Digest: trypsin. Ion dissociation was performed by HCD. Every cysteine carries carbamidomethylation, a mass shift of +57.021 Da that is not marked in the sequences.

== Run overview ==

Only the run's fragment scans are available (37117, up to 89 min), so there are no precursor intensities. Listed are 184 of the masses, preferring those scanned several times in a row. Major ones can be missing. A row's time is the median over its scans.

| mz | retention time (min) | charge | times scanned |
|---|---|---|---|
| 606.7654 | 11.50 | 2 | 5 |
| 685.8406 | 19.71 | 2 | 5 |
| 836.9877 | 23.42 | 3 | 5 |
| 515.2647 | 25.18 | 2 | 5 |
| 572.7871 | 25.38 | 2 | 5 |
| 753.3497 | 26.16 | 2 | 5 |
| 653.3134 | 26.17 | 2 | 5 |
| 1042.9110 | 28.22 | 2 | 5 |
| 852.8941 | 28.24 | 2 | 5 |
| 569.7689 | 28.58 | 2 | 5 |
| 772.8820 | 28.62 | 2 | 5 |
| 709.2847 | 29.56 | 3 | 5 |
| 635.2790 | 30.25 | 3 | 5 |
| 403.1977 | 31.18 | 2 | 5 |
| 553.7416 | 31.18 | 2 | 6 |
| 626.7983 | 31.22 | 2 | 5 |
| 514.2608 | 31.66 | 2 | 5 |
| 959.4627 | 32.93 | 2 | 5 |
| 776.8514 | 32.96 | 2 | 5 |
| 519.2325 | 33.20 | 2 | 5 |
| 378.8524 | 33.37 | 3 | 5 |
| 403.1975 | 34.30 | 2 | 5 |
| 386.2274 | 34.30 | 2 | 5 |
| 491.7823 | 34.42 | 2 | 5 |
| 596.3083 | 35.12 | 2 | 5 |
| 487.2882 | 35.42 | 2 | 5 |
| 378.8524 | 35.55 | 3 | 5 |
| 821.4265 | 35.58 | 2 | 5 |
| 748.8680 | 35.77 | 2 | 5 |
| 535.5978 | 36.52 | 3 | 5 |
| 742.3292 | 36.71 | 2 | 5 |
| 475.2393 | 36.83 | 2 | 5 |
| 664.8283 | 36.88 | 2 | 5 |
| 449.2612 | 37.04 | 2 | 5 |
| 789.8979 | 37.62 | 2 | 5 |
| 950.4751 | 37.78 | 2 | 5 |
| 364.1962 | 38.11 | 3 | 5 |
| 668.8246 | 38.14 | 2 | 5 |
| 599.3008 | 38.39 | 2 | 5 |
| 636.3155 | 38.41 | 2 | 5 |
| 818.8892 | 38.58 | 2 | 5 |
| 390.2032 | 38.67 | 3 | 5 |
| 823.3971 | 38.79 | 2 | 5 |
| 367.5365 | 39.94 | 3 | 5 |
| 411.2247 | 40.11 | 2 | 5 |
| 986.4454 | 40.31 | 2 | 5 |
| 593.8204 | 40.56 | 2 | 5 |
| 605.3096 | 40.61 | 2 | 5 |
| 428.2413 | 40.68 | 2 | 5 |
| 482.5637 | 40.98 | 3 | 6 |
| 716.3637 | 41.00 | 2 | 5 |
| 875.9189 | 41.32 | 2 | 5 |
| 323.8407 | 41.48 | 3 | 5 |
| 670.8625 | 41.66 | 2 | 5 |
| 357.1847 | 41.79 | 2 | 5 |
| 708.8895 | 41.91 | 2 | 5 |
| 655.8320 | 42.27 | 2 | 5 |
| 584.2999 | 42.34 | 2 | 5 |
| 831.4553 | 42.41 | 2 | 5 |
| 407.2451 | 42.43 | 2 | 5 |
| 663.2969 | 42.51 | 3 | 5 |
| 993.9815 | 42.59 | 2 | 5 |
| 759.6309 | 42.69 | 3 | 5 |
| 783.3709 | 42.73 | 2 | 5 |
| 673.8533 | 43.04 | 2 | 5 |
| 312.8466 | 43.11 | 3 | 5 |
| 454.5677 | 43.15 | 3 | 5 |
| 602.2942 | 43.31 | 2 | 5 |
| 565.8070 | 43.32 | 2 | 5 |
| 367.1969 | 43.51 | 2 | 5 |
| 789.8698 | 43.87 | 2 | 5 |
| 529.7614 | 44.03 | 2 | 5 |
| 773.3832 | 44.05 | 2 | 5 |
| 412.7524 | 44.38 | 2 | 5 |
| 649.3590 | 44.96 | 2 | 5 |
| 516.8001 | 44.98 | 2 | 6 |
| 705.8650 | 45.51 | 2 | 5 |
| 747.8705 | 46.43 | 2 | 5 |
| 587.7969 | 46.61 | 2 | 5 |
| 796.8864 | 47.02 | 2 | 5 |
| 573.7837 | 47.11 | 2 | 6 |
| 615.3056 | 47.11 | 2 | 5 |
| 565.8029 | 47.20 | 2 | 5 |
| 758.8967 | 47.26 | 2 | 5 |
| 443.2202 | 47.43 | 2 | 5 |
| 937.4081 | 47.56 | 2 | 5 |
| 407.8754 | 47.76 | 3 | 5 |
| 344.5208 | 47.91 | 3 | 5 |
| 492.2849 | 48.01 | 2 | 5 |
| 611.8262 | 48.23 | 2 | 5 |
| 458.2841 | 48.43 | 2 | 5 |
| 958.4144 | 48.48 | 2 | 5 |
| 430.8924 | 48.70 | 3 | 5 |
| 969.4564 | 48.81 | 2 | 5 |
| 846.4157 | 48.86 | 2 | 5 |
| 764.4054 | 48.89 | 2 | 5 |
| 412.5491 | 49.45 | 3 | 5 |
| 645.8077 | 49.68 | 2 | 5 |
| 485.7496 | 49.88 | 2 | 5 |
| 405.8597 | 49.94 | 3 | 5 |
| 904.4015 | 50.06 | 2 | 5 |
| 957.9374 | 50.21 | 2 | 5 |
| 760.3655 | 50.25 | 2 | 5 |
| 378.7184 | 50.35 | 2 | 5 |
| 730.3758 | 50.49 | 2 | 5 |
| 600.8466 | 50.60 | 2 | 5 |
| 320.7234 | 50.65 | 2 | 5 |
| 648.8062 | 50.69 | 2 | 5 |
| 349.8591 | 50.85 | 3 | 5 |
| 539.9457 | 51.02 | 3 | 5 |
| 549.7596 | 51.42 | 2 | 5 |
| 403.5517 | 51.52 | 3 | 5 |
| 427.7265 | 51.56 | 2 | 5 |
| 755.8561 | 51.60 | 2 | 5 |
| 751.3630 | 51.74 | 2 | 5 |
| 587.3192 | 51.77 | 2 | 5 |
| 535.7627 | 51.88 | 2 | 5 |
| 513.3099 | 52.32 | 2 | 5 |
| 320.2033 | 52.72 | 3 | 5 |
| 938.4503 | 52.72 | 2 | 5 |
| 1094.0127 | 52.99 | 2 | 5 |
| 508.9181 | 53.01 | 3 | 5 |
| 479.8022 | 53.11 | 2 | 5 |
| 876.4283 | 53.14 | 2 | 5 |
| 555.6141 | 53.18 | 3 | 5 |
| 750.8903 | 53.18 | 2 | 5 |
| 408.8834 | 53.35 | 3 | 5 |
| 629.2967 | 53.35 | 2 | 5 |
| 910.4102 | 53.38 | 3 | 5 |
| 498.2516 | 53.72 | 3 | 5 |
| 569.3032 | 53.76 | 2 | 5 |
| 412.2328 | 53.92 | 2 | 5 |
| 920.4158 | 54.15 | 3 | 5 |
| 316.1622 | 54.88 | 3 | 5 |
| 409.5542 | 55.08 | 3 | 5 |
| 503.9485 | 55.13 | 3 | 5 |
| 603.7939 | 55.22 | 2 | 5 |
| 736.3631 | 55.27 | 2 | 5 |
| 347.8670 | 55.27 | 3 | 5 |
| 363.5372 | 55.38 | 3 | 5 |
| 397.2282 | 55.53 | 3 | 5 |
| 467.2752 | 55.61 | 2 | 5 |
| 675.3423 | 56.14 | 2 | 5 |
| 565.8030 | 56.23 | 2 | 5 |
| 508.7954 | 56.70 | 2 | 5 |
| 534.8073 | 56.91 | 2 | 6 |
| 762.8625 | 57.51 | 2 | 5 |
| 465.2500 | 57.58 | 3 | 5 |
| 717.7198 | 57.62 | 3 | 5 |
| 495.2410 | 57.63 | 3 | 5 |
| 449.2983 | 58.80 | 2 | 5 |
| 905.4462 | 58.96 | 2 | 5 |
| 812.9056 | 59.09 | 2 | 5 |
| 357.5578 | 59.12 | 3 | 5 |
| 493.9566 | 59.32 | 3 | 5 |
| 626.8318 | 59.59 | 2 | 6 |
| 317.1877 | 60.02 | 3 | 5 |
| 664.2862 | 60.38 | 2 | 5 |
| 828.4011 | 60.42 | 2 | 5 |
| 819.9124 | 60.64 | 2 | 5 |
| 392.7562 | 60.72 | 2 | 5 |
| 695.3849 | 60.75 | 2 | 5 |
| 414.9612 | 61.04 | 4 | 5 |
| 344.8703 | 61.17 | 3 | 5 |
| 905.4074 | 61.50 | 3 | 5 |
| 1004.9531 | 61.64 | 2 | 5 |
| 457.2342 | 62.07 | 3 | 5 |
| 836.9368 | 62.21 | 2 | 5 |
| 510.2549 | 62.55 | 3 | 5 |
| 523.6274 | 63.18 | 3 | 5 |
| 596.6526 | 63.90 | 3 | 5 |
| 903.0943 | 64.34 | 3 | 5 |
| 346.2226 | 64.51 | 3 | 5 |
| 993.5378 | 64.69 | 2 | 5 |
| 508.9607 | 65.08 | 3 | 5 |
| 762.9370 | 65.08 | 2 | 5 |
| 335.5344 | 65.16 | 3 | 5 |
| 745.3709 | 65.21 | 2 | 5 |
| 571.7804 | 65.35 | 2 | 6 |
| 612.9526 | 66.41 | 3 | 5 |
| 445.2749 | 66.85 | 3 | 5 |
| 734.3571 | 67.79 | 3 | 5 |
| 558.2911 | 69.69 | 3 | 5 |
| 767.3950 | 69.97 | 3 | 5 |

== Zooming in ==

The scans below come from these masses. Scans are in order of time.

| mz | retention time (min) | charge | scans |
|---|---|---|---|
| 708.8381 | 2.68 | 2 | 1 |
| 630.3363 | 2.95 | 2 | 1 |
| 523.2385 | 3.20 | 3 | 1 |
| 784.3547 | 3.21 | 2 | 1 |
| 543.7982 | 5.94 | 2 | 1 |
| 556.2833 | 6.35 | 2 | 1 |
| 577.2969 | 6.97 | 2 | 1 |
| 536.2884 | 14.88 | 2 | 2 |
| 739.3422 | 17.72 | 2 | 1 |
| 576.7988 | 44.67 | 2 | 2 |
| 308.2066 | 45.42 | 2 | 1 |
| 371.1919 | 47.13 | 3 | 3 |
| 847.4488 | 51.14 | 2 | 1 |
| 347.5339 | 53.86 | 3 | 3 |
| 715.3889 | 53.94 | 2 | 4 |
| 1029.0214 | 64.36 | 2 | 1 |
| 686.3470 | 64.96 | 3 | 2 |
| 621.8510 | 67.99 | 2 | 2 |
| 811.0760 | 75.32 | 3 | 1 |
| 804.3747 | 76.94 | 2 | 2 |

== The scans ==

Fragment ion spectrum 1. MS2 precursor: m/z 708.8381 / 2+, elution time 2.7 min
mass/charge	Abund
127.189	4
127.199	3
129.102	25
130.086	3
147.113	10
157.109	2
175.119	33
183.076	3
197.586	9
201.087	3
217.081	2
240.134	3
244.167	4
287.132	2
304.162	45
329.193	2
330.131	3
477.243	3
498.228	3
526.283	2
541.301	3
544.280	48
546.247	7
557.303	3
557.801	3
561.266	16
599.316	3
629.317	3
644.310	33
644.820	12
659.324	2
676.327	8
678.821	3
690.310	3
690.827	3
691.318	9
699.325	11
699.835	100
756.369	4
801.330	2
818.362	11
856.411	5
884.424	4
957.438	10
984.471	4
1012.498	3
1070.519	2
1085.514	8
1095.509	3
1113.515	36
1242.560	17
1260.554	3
Putative peptide: EAEIRQEQEER 0.99
Peak assignments: 157.109 = y(1)-H2O; 175.119 = y(1); 183.076 = b(2)-H2O; 201.087 = b(2); 287.132 = y(2)-NH3; 304.162 = y(2); 330.131 = b(3); 544.280 = y(8)²⁺; 561.266 = y(4); 599.316 = b(5); 644.310 = y(10)²⁺; 690.310 = y(5); 699.835 = precursor-H2O²⁺; 801.330 = y(6)-NH3; 818.362 = y(6); 856.411 = b(7); 957.438 = y(7)-NH3; 984.471 = b(8); 1070.519 = y(8)-NH3; 1095.509 = b(9)-H2O; 1113.515 = b(9); 1242.560 = b(10)

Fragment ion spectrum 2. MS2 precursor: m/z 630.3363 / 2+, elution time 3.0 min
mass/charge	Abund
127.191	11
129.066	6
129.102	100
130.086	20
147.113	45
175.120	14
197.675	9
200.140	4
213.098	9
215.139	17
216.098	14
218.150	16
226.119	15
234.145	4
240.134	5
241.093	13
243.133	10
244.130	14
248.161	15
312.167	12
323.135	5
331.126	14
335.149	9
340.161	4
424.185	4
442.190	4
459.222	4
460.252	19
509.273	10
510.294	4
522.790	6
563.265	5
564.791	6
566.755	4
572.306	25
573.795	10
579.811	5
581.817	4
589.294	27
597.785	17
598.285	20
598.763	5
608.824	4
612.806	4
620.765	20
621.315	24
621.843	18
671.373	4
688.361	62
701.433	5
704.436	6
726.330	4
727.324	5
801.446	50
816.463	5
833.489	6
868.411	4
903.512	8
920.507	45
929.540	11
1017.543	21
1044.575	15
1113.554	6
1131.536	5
Putative peptide: TNDKIVEGGQAK 0.99
Peak assignments: 129.102 = y(1)-H2O; 130.086 = y(1)-NH3; 147.113 = y(1); 200.140 = y(2)-H2O; 216.098 = b(2); 218.150 = y(2); 331.126 = b(3); 442.190 = b(4)-NH3; 459.222 = b(4); 460.252 = y(5); 522.790 = y(10)²⁺; 572.306 = b(5); 579.811 = y(11)²⁺; 589.294 = y(6); 671.373 = b(6); 688.361 = y(7); 801.446 = y(8); 929.540 = y(9); 1044.575 = y(10); 1113.554 = b(11)

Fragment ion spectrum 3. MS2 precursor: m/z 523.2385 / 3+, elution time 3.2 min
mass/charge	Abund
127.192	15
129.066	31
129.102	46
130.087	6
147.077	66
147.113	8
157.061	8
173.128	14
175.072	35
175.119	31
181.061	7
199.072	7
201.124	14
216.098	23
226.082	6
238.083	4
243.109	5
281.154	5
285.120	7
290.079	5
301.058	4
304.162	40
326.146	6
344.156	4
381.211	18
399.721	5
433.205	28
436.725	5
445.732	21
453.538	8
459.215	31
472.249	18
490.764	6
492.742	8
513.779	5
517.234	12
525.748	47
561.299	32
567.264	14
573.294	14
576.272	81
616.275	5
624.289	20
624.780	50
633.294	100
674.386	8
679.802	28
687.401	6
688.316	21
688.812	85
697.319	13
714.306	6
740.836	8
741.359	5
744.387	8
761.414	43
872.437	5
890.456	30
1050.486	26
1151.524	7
Putative peptide: SSQNTCESLKEER 0.99
Peak assignments: 147.077 = a(2); 157.061 = b(2)-H2O; 173.128 = int. SL-CO; 175.072 = b(2); 175.119 = y(1); 201.124 = int. SL; 216.098 = int. SQ; 243.109 = int. QN; 281.154 = y(4)²⁺; 285.120 = b(3)-H2O; 290.079 = int. CE; 304.162 = y(2); 326.146 = int. QNT-H2O; 344.156 = int. QNT; 381.211 = y(6)²⁺; 433.205 = y(3); 436.725 = y(7)-H2O²⁺; 445.732 = y(7)²⁺; 517.234 = precursor-H2O³⁺; 525.748 = y(8)²⁺; 561.299 = y(4); 567.264 = y(9)-H2O²⁺; 576.272 = y(9)²⁺; 624.289 = y(10)-H2O²⁺; 624.780 = y(10)-NH3²⁺; 633.294 = y(10)²⁺; 674.386 = y(5); 688.316 = y(11)-H2O²⁺; 688.812 = y(11)-NH3²⁺; 697.319 = y(11)²⁺; 740.836 = y(12)²⁺; 744.387 = y(6)-NH3; 761.414 = y(6); 872.437 = y(7)-H2O; 890.456 = y(7); 1050.486 = y(8); 1151.524 = y(9)

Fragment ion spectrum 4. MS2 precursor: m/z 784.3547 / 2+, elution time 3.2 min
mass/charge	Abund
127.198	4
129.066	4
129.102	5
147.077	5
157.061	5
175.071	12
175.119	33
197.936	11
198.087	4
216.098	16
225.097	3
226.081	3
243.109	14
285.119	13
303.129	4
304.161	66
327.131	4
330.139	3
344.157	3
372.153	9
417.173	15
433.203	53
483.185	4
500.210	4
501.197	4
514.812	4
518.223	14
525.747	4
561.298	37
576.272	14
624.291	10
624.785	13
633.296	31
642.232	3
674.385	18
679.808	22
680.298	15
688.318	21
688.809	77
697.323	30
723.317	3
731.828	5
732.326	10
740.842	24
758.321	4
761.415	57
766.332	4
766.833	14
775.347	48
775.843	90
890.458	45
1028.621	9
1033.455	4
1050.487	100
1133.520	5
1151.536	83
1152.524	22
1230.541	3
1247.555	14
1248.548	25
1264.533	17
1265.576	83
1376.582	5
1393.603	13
Same neutral mass as scan 3, in a different charge state and at about the same time. The peaks in common include that scan's y(7), y(8), y(8)²⁺, y(9), y(9)²⁺, y(10)²⁺, y(11)²⁺ and y(12)²⁺.
Putative peptide: SSQNTCESLKEER 0.99
Peak assignments: 147.077 = a(2); 157.061 = b(2)-H2O; 175.071 = b(2); 175.119 = y(1); 198.087 = int. SQ-H2O; 216.098 = int. SQ; 243.109 = int. QN; 285.119 = b(3)-H2O; 303.129 = b(3); 304.161 = y(2); 330.139 = int. SQN; 344.157 = int. QNT; 417.173 = b(4); 433.203 = y(3); 500.210 = b(5)-H2O; 501.197 = b(5)-NH3; 518.223 = b(5); 525.747 = y(8)²⁺; 561.298 = y(4); 576.272 = y(9)²⁺; 624.291 = y(10)-H2O²⁺; 624.785 = y(10)-NH3²⁺; 633.296 = y(10)²⁺; 674.385 = y(5); 688.318 = y(11)-H2O²⁺; 688.809 = y(11)-NH3²⁺; 697.323 = y(11)²⁺; 731.828 = y(12)-H2O²⁺; 732.326 = y(12)-NH3²⁺; 740.842 = y(12)²⁺; 761.415 = y(6); 775.347 = precursor-H2O²⁺; 775.843 = precursor-NH3²⁺; 890.458 = y(7); 1033.455 = y(8)-NH3; 1050.487 = y(8); 1133.520 = y(9)-H2O; 1151.536 = y(9); 1248.548 = y(10)-NH3; 1265.576 = y(10); 1393.603 = b(12)

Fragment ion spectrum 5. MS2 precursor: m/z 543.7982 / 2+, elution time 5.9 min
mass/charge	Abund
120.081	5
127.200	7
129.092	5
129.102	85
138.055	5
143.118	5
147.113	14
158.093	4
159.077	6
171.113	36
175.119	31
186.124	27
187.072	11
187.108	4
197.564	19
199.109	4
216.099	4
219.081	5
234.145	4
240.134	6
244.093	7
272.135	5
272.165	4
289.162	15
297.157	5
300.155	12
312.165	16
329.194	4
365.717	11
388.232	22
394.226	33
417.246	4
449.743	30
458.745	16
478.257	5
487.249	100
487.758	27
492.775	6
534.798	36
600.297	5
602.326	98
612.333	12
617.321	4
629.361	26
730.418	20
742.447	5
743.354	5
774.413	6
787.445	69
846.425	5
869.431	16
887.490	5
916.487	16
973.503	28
Putative peptide: LGEGKDVVNR 0.99
Peak assignments: 143.118 = a(2); 158.093 = y(1)-NH3; 159.077 = int. GE-CO; 171.113 = b(2); 175.119 = y(1); 186.124 = int. GK; 187.072 = int. GE; 244.093 = int. GEG; 272.135 = y(2)-NH3; 272.165 = a(3); 289.162 = y(2); 300.155 = b(3); 365.717 = y(6)²⁺; 388.232 = y(3); 394.226 = y(7)²⁺; 449.743 = y(8)-H2O²⁺; 458.745 = y(8)²⁺; 478.257 = y(9)-H2O²⁺; 487.249 = y(9)²⁺; 534.798 = precursor-H2O²⁺; 600.297 = b(6); 602.326 = y(5); 730.418 = y(6); 787.445 = y(7); 916.487 = y(8); 973.503 = y(9)

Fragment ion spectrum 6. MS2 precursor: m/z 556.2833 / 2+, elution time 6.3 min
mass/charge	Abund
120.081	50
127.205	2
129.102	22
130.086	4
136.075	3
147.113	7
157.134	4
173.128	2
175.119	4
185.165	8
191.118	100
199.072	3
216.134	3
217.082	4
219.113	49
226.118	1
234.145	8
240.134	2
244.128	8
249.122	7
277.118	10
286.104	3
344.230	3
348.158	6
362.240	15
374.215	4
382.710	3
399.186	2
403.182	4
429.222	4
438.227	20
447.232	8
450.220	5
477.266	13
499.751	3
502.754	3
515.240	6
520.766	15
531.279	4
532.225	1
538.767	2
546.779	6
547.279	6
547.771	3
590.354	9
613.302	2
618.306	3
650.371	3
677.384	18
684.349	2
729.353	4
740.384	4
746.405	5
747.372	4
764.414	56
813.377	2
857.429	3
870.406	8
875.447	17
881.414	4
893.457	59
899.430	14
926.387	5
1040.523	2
Putative peptide: AFESSIDKSK 0.99
Peak assignments: 120.081 = imm F; 129.102 = y(1)-H2O; 130.086 = y(1)-NH3; 147.113 = y(1); 191.118 = a(2); 199.072 = int. ES-H2O; 216.134 = y(2)-H2O; 217.082 = int. ES; 219.113 = b(2); 234.145 = y(2); 244.128 = int. DK; 249.122 = int. FE-CO; 277.118 = int. FE; 344.230 = y(3)-H2O; 348.158 = b(3); 362.240 = y(3); 382.710 = y(7)²⁺; 403.182 = int. SSID; 438.227 = y(8)-H2O²⁺; 447.232 = y(8)²⁺; 477.266 = y(4); 520.766 = y(9)²⁺; 547.279 = precursor-H2O²⁺; 547.771 = precursor-NH3²⁺; 590.354 = y(5); 677.384 = y(6); 746.405 = y(7)-H2O; 764.414 = y(7); 875.447 = y(8)-H2O; 893.457 = y(8); 1040.523 = y(9)

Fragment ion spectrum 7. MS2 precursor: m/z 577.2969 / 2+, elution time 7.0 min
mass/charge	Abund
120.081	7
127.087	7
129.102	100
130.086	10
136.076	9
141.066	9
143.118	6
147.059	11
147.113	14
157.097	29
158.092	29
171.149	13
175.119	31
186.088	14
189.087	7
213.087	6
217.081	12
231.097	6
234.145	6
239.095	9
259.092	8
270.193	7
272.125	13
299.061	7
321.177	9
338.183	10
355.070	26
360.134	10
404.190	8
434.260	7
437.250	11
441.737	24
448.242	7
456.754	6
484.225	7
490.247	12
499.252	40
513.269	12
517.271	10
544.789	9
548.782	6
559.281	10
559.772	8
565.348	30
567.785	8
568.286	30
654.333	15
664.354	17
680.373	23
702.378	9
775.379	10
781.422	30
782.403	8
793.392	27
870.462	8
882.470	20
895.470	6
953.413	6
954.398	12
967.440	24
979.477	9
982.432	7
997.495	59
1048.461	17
Putative peptide: GVDTTDKVYR 0.99
Peak assignments: 129.102 = a(2); 136.076 = imm Y; 157.097 = b(2); 158.092 = y(1)-NH3; 175.119 = y(1); 189.087 = int. DT-CO; 217.081 = int. DT; 272.125 = b(3); 338.183 = y(2); 437.250 = y(3); 441.737 = y(7)²⁺; 499.252 = y(8)²⁺; 548.782 = y(9)²⁺; 565.348 = y(4); 568.286 = precursor-H2O²⁺; 680.373 = y(5); 781.422 = y(6); 882.470 = y(7); 979.477 = b(9); 997.495 = y(8)

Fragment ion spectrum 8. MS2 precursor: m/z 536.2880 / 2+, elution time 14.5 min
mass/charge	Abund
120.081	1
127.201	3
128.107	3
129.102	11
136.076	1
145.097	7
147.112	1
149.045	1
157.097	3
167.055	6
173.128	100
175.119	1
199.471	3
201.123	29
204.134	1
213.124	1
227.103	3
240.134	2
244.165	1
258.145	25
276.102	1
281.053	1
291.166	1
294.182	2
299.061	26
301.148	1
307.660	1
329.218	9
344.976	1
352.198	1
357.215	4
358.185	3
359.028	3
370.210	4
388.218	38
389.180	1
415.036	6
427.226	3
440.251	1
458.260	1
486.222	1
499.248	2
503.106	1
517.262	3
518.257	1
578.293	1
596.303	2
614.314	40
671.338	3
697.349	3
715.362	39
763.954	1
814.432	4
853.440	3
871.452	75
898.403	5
Putative peptide: SIGVTPEPSGK 0.99
Peak assignments: 129.102 = y(1)-H2O; 147.112 = y(1); 157.097 = int. GV; 173.128 = a(2); 201.123 = b(2); 204.134 = y(2); 227.103 = int. PE; 240.134 = b(3)-H2O; 258.145 = b(3); 291.166 = y(3); 307.660 = y(6)²⁺; 329.218 = a(4); 357.215 = b(4); 358.185 = y(7)²⁺; 370.210 = y(4)-H2O; 388.218 = y(4); 427.226 = y(9)-H2O²⁺; 440.251 = b(5)-H2O; 458.260 = b(5); 499.248 = y(5)-H2O; 517.262 = y(5); 596.303 = y(6)-H2O; 614.314 = y(6); 697.349 = y(7)-H2O; 715.362 = y(7); 814.432 = y(8); 853.440 = y(9)-H2O; 871.452 = y(9)

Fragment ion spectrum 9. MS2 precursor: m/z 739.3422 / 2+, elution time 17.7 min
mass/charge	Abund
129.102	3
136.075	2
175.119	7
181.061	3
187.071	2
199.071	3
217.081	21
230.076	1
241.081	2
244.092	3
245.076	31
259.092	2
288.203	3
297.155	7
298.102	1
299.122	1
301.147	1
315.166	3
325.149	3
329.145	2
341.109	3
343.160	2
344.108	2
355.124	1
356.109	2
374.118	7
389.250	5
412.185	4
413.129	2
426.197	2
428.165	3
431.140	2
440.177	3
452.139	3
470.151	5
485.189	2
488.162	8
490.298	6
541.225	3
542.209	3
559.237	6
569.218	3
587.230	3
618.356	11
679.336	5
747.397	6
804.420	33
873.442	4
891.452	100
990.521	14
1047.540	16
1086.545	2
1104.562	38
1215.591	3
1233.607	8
Putative peptide: DEEGGVSGEQTTLR 0.99
Peak assignments: 175.119 = y(1); 187.071 = int. EG; 217.081 = a(2); 241.081 = int. EE-H2O; 244.092 = int. EGG; 245.076 = b(2); 259.092 = int. EE; 288.203 = y(2); 343.160 = int. EGGV; 356.109 = b(3)-H2O; 374.118 = b(3); 389.250 = y(3); 413.129 = b(4)-H2O; 431.140 = b(4); 470.151 = b(5)-H2O; 488.162 = b(5); 490.298 = y(4); 559.237 = a(6); 569.218 = b(6)-H2O; 587.230 = b(6); 618.356 = y(5); 747.397 = y(6); 804.420 = y(7); 873.442 = y(8)-H2O; 891.452 = y(8); 990.521 = y(9); 1047.540 = y(10); 1086.545 = y(11)-H2O; 1104.562 = y(11); 1215.591 = y(12)-H2O; 1233.607 = y(12)

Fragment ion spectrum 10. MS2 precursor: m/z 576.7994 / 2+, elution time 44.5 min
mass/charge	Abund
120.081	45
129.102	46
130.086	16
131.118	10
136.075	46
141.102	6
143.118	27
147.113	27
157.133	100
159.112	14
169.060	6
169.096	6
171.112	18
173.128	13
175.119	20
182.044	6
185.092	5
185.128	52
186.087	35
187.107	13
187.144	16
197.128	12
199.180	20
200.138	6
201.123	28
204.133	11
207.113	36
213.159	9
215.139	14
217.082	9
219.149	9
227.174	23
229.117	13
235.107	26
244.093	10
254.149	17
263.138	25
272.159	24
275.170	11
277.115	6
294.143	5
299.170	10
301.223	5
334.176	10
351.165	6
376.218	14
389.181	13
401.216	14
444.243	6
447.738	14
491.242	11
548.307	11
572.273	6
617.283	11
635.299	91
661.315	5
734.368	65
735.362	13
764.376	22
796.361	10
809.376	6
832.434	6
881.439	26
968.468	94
Putative peptide: AISFVGSDTAGK 0.99
Peak assignments: 120.081 = imm F; 129.102 = y(1)-H2O; 130.086 = y(1)-NH3; 147.113 = y(1); 157.133 = a(2); 173.128 = int. IS-CO; 185.128 = b(2); 187.107 = y(2)-NH3; 201.123 = int. IS; 204.133 = y(2); 207.113 = int. SF-CO; 217.082 = int. DT; 235.107 = int. SF; 254.149 = b(3)-H2O; 272.159 = b(3); 275.170 = y(3); 334.176 = int. SFV; 376.218 = y(4); 401.216 = b(4)-H2O; 491.242 = y(5); 617.283 = y(7)-H2O; 635.299 = y(7); 734.368 = y(8); 881.439 = y(9); 968.468 = y(10)

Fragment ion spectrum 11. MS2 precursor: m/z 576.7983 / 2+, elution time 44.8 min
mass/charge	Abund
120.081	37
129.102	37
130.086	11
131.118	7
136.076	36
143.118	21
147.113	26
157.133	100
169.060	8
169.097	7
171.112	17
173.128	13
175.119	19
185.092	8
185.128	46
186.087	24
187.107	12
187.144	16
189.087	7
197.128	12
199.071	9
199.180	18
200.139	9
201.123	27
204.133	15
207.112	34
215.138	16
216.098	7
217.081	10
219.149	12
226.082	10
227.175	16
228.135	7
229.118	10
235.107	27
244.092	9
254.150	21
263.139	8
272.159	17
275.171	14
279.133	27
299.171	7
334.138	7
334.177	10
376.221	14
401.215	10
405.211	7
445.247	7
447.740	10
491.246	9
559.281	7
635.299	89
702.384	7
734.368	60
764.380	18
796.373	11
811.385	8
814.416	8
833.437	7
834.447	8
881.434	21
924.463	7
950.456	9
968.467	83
Same precursor as scan 10 and at about the same time. The peaks in common include that scan's y(2), y(3), y(4), y(5), y(7), y(8), y(9) and y(10).
Putative peptide: AISFVGSDTAGK 0.99
Peak assignments: 120.081 = imm F; 129.102 = y(1)-H2O; 130.086 = y(1)-NH3; 147.113 = y(1); 157.133 = a(2); 173.128 = int. IS-CO; 185.128 = b(2); 187.107 = y(2)-NH3; 189.087 = int. DT-CO; 199.071 = int. DT-H2O; 201.123 = int. IS; 204.133 = y(2); 207.112 = int. SF-CO; 217.081 = int. DT; 235.107 = int. SF; 254.150 = b(3)-H2O; 272.159 = b(3); 275.171 = y(3); 334.177 = int. SFV; 376.221 = y(4); 401.215 = b(4)-H2O; 491.246 = y(5); 635.299 = y(7); 734.368 = y(8); 881.434 = y(9); 950.456 = y(10)-H2O; 968.467 = y(10)

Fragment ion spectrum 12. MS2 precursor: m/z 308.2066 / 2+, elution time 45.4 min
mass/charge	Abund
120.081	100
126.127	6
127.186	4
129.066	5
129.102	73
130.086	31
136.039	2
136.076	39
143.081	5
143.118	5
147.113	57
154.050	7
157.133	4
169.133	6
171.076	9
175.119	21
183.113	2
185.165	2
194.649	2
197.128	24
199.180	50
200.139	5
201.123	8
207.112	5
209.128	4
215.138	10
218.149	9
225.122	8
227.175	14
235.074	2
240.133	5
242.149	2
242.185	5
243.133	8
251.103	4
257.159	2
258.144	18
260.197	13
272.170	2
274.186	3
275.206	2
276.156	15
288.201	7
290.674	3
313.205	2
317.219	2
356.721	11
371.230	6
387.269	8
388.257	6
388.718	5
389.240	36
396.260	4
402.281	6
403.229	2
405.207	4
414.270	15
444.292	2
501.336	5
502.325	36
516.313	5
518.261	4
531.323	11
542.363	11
Putative peptide: not identified

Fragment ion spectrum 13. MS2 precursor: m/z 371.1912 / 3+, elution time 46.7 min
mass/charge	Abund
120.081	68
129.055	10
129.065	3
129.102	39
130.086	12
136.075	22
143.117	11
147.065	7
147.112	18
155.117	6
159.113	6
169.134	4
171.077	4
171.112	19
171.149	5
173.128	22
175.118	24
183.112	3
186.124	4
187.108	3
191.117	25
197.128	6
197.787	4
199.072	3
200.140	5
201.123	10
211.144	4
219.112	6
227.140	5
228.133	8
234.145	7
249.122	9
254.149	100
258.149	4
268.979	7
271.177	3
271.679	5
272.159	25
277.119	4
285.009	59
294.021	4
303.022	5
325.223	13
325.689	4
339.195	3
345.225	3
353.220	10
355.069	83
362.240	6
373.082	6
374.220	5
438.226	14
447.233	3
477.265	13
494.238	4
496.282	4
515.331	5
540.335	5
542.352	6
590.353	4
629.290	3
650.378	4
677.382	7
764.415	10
Same neutral mass as scan 6, in a different charge state, but 40 min later. The peaks in common include scan 6's y(1), y(2), y(3), y(4), y(5), y(6), y(7) and y(8)²⁺.
Putative peptide: AFESSIDKSK 0.99
Peak assignments: 120.081 = imm F; 129.102 = y(1)-H2O; 130.086 = y(1)-NH3; 147.112 = y(1); 191.117 = a(2); 219.112 = b(2); 234.145 = y(2); 339.195 = y(6)²⁺; 362.240 = y(3); 438.226 = y(8)-H2O²⁺; 447.233 = y(8)²⁺; 477.265 = y(4); 590.353 = y(5); 677.382 = y(6); 764.415 = y(7)

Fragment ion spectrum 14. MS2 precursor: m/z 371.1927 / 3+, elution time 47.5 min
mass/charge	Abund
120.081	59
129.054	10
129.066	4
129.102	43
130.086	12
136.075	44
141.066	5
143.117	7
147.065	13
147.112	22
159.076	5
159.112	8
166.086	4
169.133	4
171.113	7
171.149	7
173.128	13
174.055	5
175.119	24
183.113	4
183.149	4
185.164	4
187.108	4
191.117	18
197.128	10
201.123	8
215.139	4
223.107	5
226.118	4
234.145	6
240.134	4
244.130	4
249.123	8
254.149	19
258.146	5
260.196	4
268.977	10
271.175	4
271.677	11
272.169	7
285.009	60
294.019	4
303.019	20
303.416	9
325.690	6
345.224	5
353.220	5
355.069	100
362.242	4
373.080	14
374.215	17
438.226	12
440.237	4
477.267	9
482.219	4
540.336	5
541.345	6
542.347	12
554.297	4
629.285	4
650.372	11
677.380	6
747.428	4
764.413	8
The same neutral mass as scan 6, in a different charge state, but 41 min later. Shared peaks include scan 6's y(1), y(2), y(3), y(4), y(6) and y(7).
Putative peptide: AFESSIDKSK 0.99
Peak assignments: 120.081 = imm F; 129.102 = y(1)-H2O; 130.086 = y(1)-NH3; 147.112 = y(1); 191.117 = a(2); 234.145 = y(2); 362.242 = y(3); 438.226 = y(8)-H2O²⁺; 477.267 = y(4); 677.380 = y(6); 764.413 = y(7)

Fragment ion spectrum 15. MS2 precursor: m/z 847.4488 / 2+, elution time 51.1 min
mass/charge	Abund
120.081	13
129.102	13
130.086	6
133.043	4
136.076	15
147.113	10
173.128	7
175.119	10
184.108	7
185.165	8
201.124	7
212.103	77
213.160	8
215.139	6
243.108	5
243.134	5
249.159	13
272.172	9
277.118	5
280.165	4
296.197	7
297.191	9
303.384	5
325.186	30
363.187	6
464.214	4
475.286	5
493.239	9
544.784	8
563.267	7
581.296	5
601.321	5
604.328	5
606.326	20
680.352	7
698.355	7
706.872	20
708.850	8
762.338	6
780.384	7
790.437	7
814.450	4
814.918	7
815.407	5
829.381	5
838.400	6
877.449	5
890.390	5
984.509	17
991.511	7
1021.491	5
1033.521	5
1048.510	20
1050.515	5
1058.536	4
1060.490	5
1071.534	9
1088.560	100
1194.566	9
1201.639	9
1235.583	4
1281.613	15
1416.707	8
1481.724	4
Putative peptide: IVTVSGSGNVAQFASEK 0.90
Peak assignments: 120.081 = imm F; 129.102 = y(1)-H2O; 130.086 = y(1)-NH3; 147.113 = y(1); 185.165 = a(2); 213.160 = b(2); 296.197 = b(3)-H2O; 363.187 = y(3); 581.296 = y(5); 780.384 = y(7); 1050.515 = y(10); 1194.566 = y(12); 1281.613 = y(13); 1481.724 = y(15)

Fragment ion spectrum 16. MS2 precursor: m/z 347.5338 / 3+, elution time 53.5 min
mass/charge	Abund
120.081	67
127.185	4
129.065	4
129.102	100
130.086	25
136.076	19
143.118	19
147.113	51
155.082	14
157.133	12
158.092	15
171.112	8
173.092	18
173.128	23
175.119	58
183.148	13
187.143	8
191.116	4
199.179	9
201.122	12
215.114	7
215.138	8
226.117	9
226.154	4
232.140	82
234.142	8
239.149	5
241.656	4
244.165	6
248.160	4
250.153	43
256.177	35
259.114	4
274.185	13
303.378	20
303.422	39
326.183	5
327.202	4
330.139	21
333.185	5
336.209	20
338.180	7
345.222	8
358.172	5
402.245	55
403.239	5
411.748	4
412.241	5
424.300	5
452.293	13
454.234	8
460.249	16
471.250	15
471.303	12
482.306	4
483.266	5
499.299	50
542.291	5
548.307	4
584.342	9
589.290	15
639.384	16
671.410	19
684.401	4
Putative peptide: NKDLAPGIGR 0.98
Peak assignments: 158.092 = y(1)-NH3; 175.119 = y(1); 215.114 = y(2)-NH3; 226.117 = b(2)-NH3; 232.140 = y(2); 250.153 = y(5)²⁺; 345.222 = y(3); 358.172 = b(3); 402.245 = y(4); 454.234 = b(4)-NH3; 471.250 = b(4); 499.299 = y(5); 542.291 = b(5)

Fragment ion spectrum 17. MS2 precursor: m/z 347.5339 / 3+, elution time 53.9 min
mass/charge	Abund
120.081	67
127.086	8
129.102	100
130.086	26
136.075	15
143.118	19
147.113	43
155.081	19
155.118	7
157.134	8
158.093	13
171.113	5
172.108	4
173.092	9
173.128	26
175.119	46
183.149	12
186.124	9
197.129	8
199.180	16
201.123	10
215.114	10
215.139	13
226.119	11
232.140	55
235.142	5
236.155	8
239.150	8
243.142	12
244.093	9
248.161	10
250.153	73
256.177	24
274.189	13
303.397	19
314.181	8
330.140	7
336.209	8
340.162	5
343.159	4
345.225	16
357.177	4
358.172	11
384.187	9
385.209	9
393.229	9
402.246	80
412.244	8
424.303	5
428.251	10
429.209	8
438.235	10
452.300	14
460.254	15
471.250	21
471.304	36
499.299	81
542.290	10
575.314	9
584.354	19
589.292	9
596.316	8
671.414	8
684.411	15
Same precursor as scan 16 and at about the same time. Recurring here: scan 16's b(3), b(5), y(1), y(2), y(3), y(4), y(5) and y(5)²⁺.
Putative peptide: NKDLAPGIGR 0.99
Peak assignments: 158.093 = y(1)-NH3; 175.119 = y(1); 215.114 = y(2)-NH3; 226.119 = b(2)-NH3; 232.140 = y(2); 243.142 = b(2); 250.153 = y(5)²⁺; 340.162 = b(3)-H2O; 345.225 = y(3); 358.172 = b(3); 402.246 = y(4); 428.251 = int. KDLA; 499.299 = y(5); 542.290 = b(5)

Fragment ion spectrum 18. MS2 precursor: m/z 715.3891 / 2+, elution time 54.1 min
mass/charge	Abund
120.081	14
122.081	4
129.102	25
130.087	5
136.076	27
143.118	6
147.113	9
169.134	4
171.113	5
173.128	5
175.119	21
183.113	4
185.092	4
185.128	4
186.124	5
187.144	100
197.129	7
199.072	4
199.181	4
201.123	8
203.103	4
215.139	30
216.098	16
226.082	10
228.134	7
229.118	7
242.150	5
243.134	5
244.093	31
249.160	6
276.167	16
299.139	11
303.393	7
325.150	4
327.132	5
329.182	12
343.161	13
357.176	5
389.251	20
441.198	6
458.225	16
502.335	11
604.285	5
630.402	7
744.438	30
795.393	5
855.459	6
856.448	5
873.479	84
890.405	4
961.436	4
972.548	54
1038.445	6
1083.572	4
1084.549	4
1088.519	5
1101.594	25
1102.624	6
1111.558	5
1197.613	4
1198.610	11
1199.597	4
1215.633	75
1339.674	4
Putative peptide: NITEVENQILTR 0.75; none of these 0.25
Peak assignments: 175.119 = y(1); 228.134 = b(2); 276.167 = y(2); 325.150 = int. VEN-H2O; 329.182 = b(3); 343.161 = int. VEN; 389.251 = y(3); 441.198 = b(4)-NH3; 458.225 = b(4); 502.335 = y(4); 744.438 = y(6); 856.448 = y(7)-NH3; 873.479 = y(7); 972.548 = y(8); 1083.572 = y(9)-H2O; 1101.594 = y(9)

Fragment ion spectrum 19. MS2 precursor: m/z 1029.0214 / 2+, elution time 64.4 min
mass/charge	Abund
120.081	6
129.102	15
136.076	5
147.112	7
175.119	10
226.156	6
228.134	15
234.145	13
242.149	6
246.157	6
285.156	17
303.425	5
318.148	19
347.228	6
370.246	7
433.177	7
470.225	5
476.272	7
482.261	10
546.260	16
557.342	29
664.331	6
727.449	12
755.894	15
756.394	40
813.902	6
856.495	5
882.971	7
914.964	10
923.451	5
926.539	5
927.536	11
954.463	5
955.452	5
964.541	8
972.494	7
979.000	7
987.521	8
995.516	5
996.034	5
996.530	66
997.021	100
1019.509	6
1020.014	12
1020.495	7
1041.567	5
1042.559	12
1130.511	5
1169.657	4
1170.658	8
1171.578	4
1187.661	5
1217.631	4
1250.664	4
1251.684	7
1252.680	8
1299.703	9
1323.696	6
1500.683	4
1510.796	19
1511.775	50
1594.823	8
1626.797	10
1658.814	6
Putative peptide: LGMIDPEEKDAEGLPLTAR selected as M+2 0.90
Peak assignments: 175.119 = y(1); 246.157 = y(2); 557.342 = y(5); 727.449 = y(7); 856.495 = y(8); 927.536 = y(9); 1019.509 = precursor-NH3²⁺; 1020.014 = precursor-NH3²⁺ 13C; 1042.559 = y(10); 1170.658 = y(11); 1299.703 = y(12)

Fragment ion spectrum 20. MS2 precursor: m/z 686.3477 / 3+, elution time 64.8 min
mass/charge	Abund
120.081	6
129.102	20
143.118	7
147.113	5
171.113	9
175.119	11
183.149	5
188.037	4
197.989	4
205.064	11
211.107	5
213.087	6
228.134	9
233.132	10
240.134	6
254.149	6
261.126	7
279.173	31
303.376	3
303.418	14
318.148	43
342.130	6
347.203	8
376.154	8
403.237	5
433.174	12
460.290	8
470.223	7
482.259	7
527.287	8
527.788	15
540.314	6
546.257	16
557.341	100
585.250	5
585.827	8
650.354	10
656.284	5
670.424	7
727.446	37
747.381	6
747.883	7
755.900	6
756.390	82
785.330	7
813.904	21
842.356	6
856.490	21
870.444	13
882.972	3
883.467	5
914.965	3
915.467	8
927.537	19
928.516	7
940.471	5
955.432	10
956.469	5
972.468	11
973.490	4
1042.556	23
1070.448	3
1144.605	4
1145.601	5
Putative peptide: LGMIDPEEKDAEGLPLTAR selected as M+2 0.90
Peak assignments: 143.118 = a(2); 171.113 = b(2); 175.119 = y(1); 279.173 = y(5)²⁺; 342.130 = int. DPE; 347.203 = y(3); 460.290 = y(4); 540.314 = y(5)-NH3; 557.341 = y(5); 585.827 = y(11)²⁺; 650.354 = y(12)²⁺; 670.424 = y(6); 727.446 = y(7); 856.490 = y(8); 1042.556 = y(10)

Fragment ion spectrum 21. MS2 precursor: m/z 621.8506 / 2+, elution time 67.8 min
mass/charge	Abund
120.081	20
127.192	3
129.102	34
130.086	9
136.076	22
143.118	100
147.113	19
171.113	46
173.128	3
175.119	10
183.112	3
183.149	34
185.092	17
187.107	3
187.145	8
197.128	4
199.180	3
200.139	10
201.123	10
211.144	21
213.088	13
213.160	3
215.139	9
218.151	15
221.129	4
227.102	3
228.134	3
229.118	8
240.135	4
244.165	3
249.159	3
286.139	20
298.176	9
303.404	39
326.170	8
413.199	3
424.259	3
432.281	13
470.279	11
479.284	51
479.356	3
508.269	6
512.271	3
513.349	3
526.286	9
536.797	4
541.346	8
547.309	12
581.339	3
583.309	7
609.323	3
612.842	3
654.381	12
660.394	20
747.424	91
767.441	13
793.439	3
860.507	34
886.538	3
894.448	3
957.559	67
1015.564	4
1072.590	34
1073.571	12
Putative peptide: GIDPLSLDTLAK 0.99
Peak assignments: 129.102 = y(1)-H2O; 130.086 = y(1)-NH3; 143.118 = a(2); 147.113 = y(1); 171.113 = b(2); 183.149 = int. PL-CO; 185.092 = int. DP-CO; 187.145 = int. TL-CO; 197.128 = int. TL-H2O; 200.139 = y(2)-H2O; 201.123 = y(2)-NH3; 211.144 = int. PL; 213.088 = int. DP; 215.139 = int. TL; 218.151 = y(2); 229.118 = int. ID; 286.139 = b(3); 298.176 = int. PLS; 326.170 = int. IDP; 432.281 = y(4); 470.279 = y(9)-H2O²⁺; 479.284 = y(9)²⁺; 526.286 = int. PLSLD; 536.797 = y(10)²⁺; 547.309 = y(5); 583.309 = b(6); 612.842 = precursor-H2O²⁺; 660.394 = y(6); 747.424 = y(7); 860.507 = y(8); 894.448 = b(9)-H2O; 957.559 = y(9); 1072.590 = y(10)

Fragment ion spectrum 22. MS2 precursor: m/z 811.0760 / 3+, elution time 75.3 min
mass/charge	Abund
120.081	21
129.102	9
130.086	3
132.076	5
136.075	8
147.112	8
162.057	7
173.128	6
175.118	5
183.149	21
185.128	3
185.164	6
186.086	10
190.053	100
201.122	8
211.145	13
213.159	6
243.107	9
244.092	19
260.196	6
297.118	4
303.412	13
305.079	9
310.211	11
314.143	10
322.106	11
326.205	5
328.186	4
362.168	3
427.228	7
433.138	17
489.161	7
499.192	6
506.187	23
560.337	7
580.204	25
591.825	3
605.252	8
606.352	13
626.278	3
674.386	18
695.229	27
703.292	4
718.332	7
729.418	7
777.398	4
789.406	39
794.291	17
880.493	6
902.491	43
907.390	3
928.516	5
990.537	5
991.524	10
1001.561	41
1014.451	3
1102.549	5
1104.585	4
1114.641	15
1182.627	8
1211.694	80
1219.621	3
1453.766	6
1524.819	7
Putative peptide: (ac)-M(ox)DQFDVIANQPIVIDNGSGVIK 0.99
Peak assignments: 120.081 = imm F; 129.102 = y(1)-H2O; 130.086 = y(1)-NH3; 147.112 = y(1); 162.057 = a(1); 183.149 = int. PI-CO; 185.128 = int. IA; 185.164 = int. VI-CO; 186.086 = int. AN; 190.053 = b(1); 211.145 = int. PI; 213.159 = int. VI; 243.107 = int. NQ; 244.092 = int. DQ; 260.196 = y(2); 305.079 = b(2); 310.211 = int. PIV; 314.143 = int. ANQ; 328.186 = int. DVI; 362.168 = int. FDV; 427.228 = int. IANQ; 433.138 = b(3); 506.187 = int. DQFD; 560.337 = y(6); 580.204 = b(4); 606.352 = y(12)²⁺; 674.386 = y(7); 695.229 = b(5); 789.406 = y(8); 902.491 = y(9); 907.390 = b(7); 991.524 = y(19)-NH3²⁺; 1001.561 = y(10); 1114.641 = y(11); 1211.694 = y(12); 1524.819 = y(15)

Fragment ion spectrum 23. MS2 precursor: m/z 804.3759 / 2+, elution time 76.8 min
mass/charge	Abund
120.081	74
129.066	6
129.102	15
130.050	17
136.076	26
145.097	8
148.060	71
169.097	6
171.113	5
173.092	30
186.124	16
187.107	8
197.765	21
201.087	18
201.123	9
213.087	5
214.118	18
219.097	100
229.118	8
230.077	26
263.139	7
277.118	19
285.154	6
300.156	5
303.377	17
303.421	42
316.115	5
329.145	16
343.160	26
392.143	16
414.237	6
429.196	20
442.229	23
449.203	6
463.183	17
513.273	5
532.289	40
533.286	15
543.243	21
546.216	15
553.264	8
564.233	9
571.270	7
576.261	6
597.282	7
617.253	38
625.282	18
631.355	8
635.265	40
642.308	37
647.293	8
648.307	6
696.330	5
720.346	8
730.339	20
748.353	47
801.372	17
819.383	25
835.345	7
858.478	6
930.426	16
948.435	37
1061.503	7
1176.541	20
Putative peptide: TAFEDAIAELDNVAE 0.99
Peak assignments: 120.081 = imm F; 130.050 = y(1)-H2O; 145.097 = a(2); 148.060 = y(1); 171.113 = int. VA; 173.092 = b(2); 186.124 = int. NV-CO; 201.087 = y(2)-H2O; 201.123 = int. LD-CO; 214.118 = int. NV; 219.097 = y(2); 229.118 = int. LD; 230.077 = int. DN; 277.118 = int. FE; 285.154 = int. NVA; 300.156 = y(3)-H2O; 316.115 = int. EDA; 329.145 = int. DNV; 343.160 = int. LDN; 392.143 = int. FED; 429.196 = int. EDAI; 442.229 = int. LDNV; 449.203 = b(4); 463.183 = int. AFED; 546.216 = b(5)-H2O; 564.233 = b(5); 617.253 = b(6)-H2O; 635.265 = b(6); 642.308 = y(6)-H2O; 730.339 = b(7)-H2O; 748.353 = b(7); 801.372 = b(8)-H2O; 819.383 = b(8); 930.426 = b(9)-H2O; 948.435 = b(9); 1061.503 = b(10); 1176.541 = b(11)

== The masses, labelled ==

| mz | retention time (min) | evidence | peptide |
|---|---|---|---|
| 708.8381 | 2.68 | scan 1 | EAEIRQEQEER |
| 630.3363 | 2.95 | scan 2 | TNDKIVEGGQAK |
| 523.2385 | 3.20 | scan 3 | SSQNTCESLKEER |
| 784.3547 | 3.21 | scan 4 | SSQNTCESLKEER |
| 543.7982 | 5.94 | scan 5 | LGEGKDVVNR |
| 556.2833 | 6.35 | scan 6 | AFESSIDKSK |
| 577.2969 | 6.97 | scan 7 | GVDTTDKVYR |
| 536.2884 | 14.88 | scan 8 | SIGVTPEPSGK |
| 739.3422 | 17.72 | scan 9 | DEEGGVSGEQTTLR |
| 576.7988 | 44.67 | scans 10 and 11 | AISFVGSDTAGK |
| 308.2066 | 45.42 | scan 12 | no label |
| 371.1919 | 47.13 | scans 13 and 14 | AFESSIDKSK |
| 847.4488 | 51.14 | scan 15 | IVTVSGSGNVAQFASEK |
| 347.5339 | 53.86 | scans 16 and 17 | NKDLAPGIGR |
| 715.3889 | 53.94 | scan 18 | NITEVENQILTR (uncertain) |
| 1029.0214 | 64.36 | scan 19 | LGMIDPEEKDAEGLPLTAR selected as M+2 |
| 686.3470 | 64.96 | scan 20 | LGMIDPEEKDAEGLPLTAR selected as M+2 |
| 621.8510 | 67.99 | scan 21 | GIDPLSLDTLAK |
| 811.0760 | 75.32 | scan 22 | (ac)-M(ox)DQFDVIANQPIVIDNGSGVIK |
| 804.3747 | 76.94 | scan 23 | TAFEDAIAELDNVAE |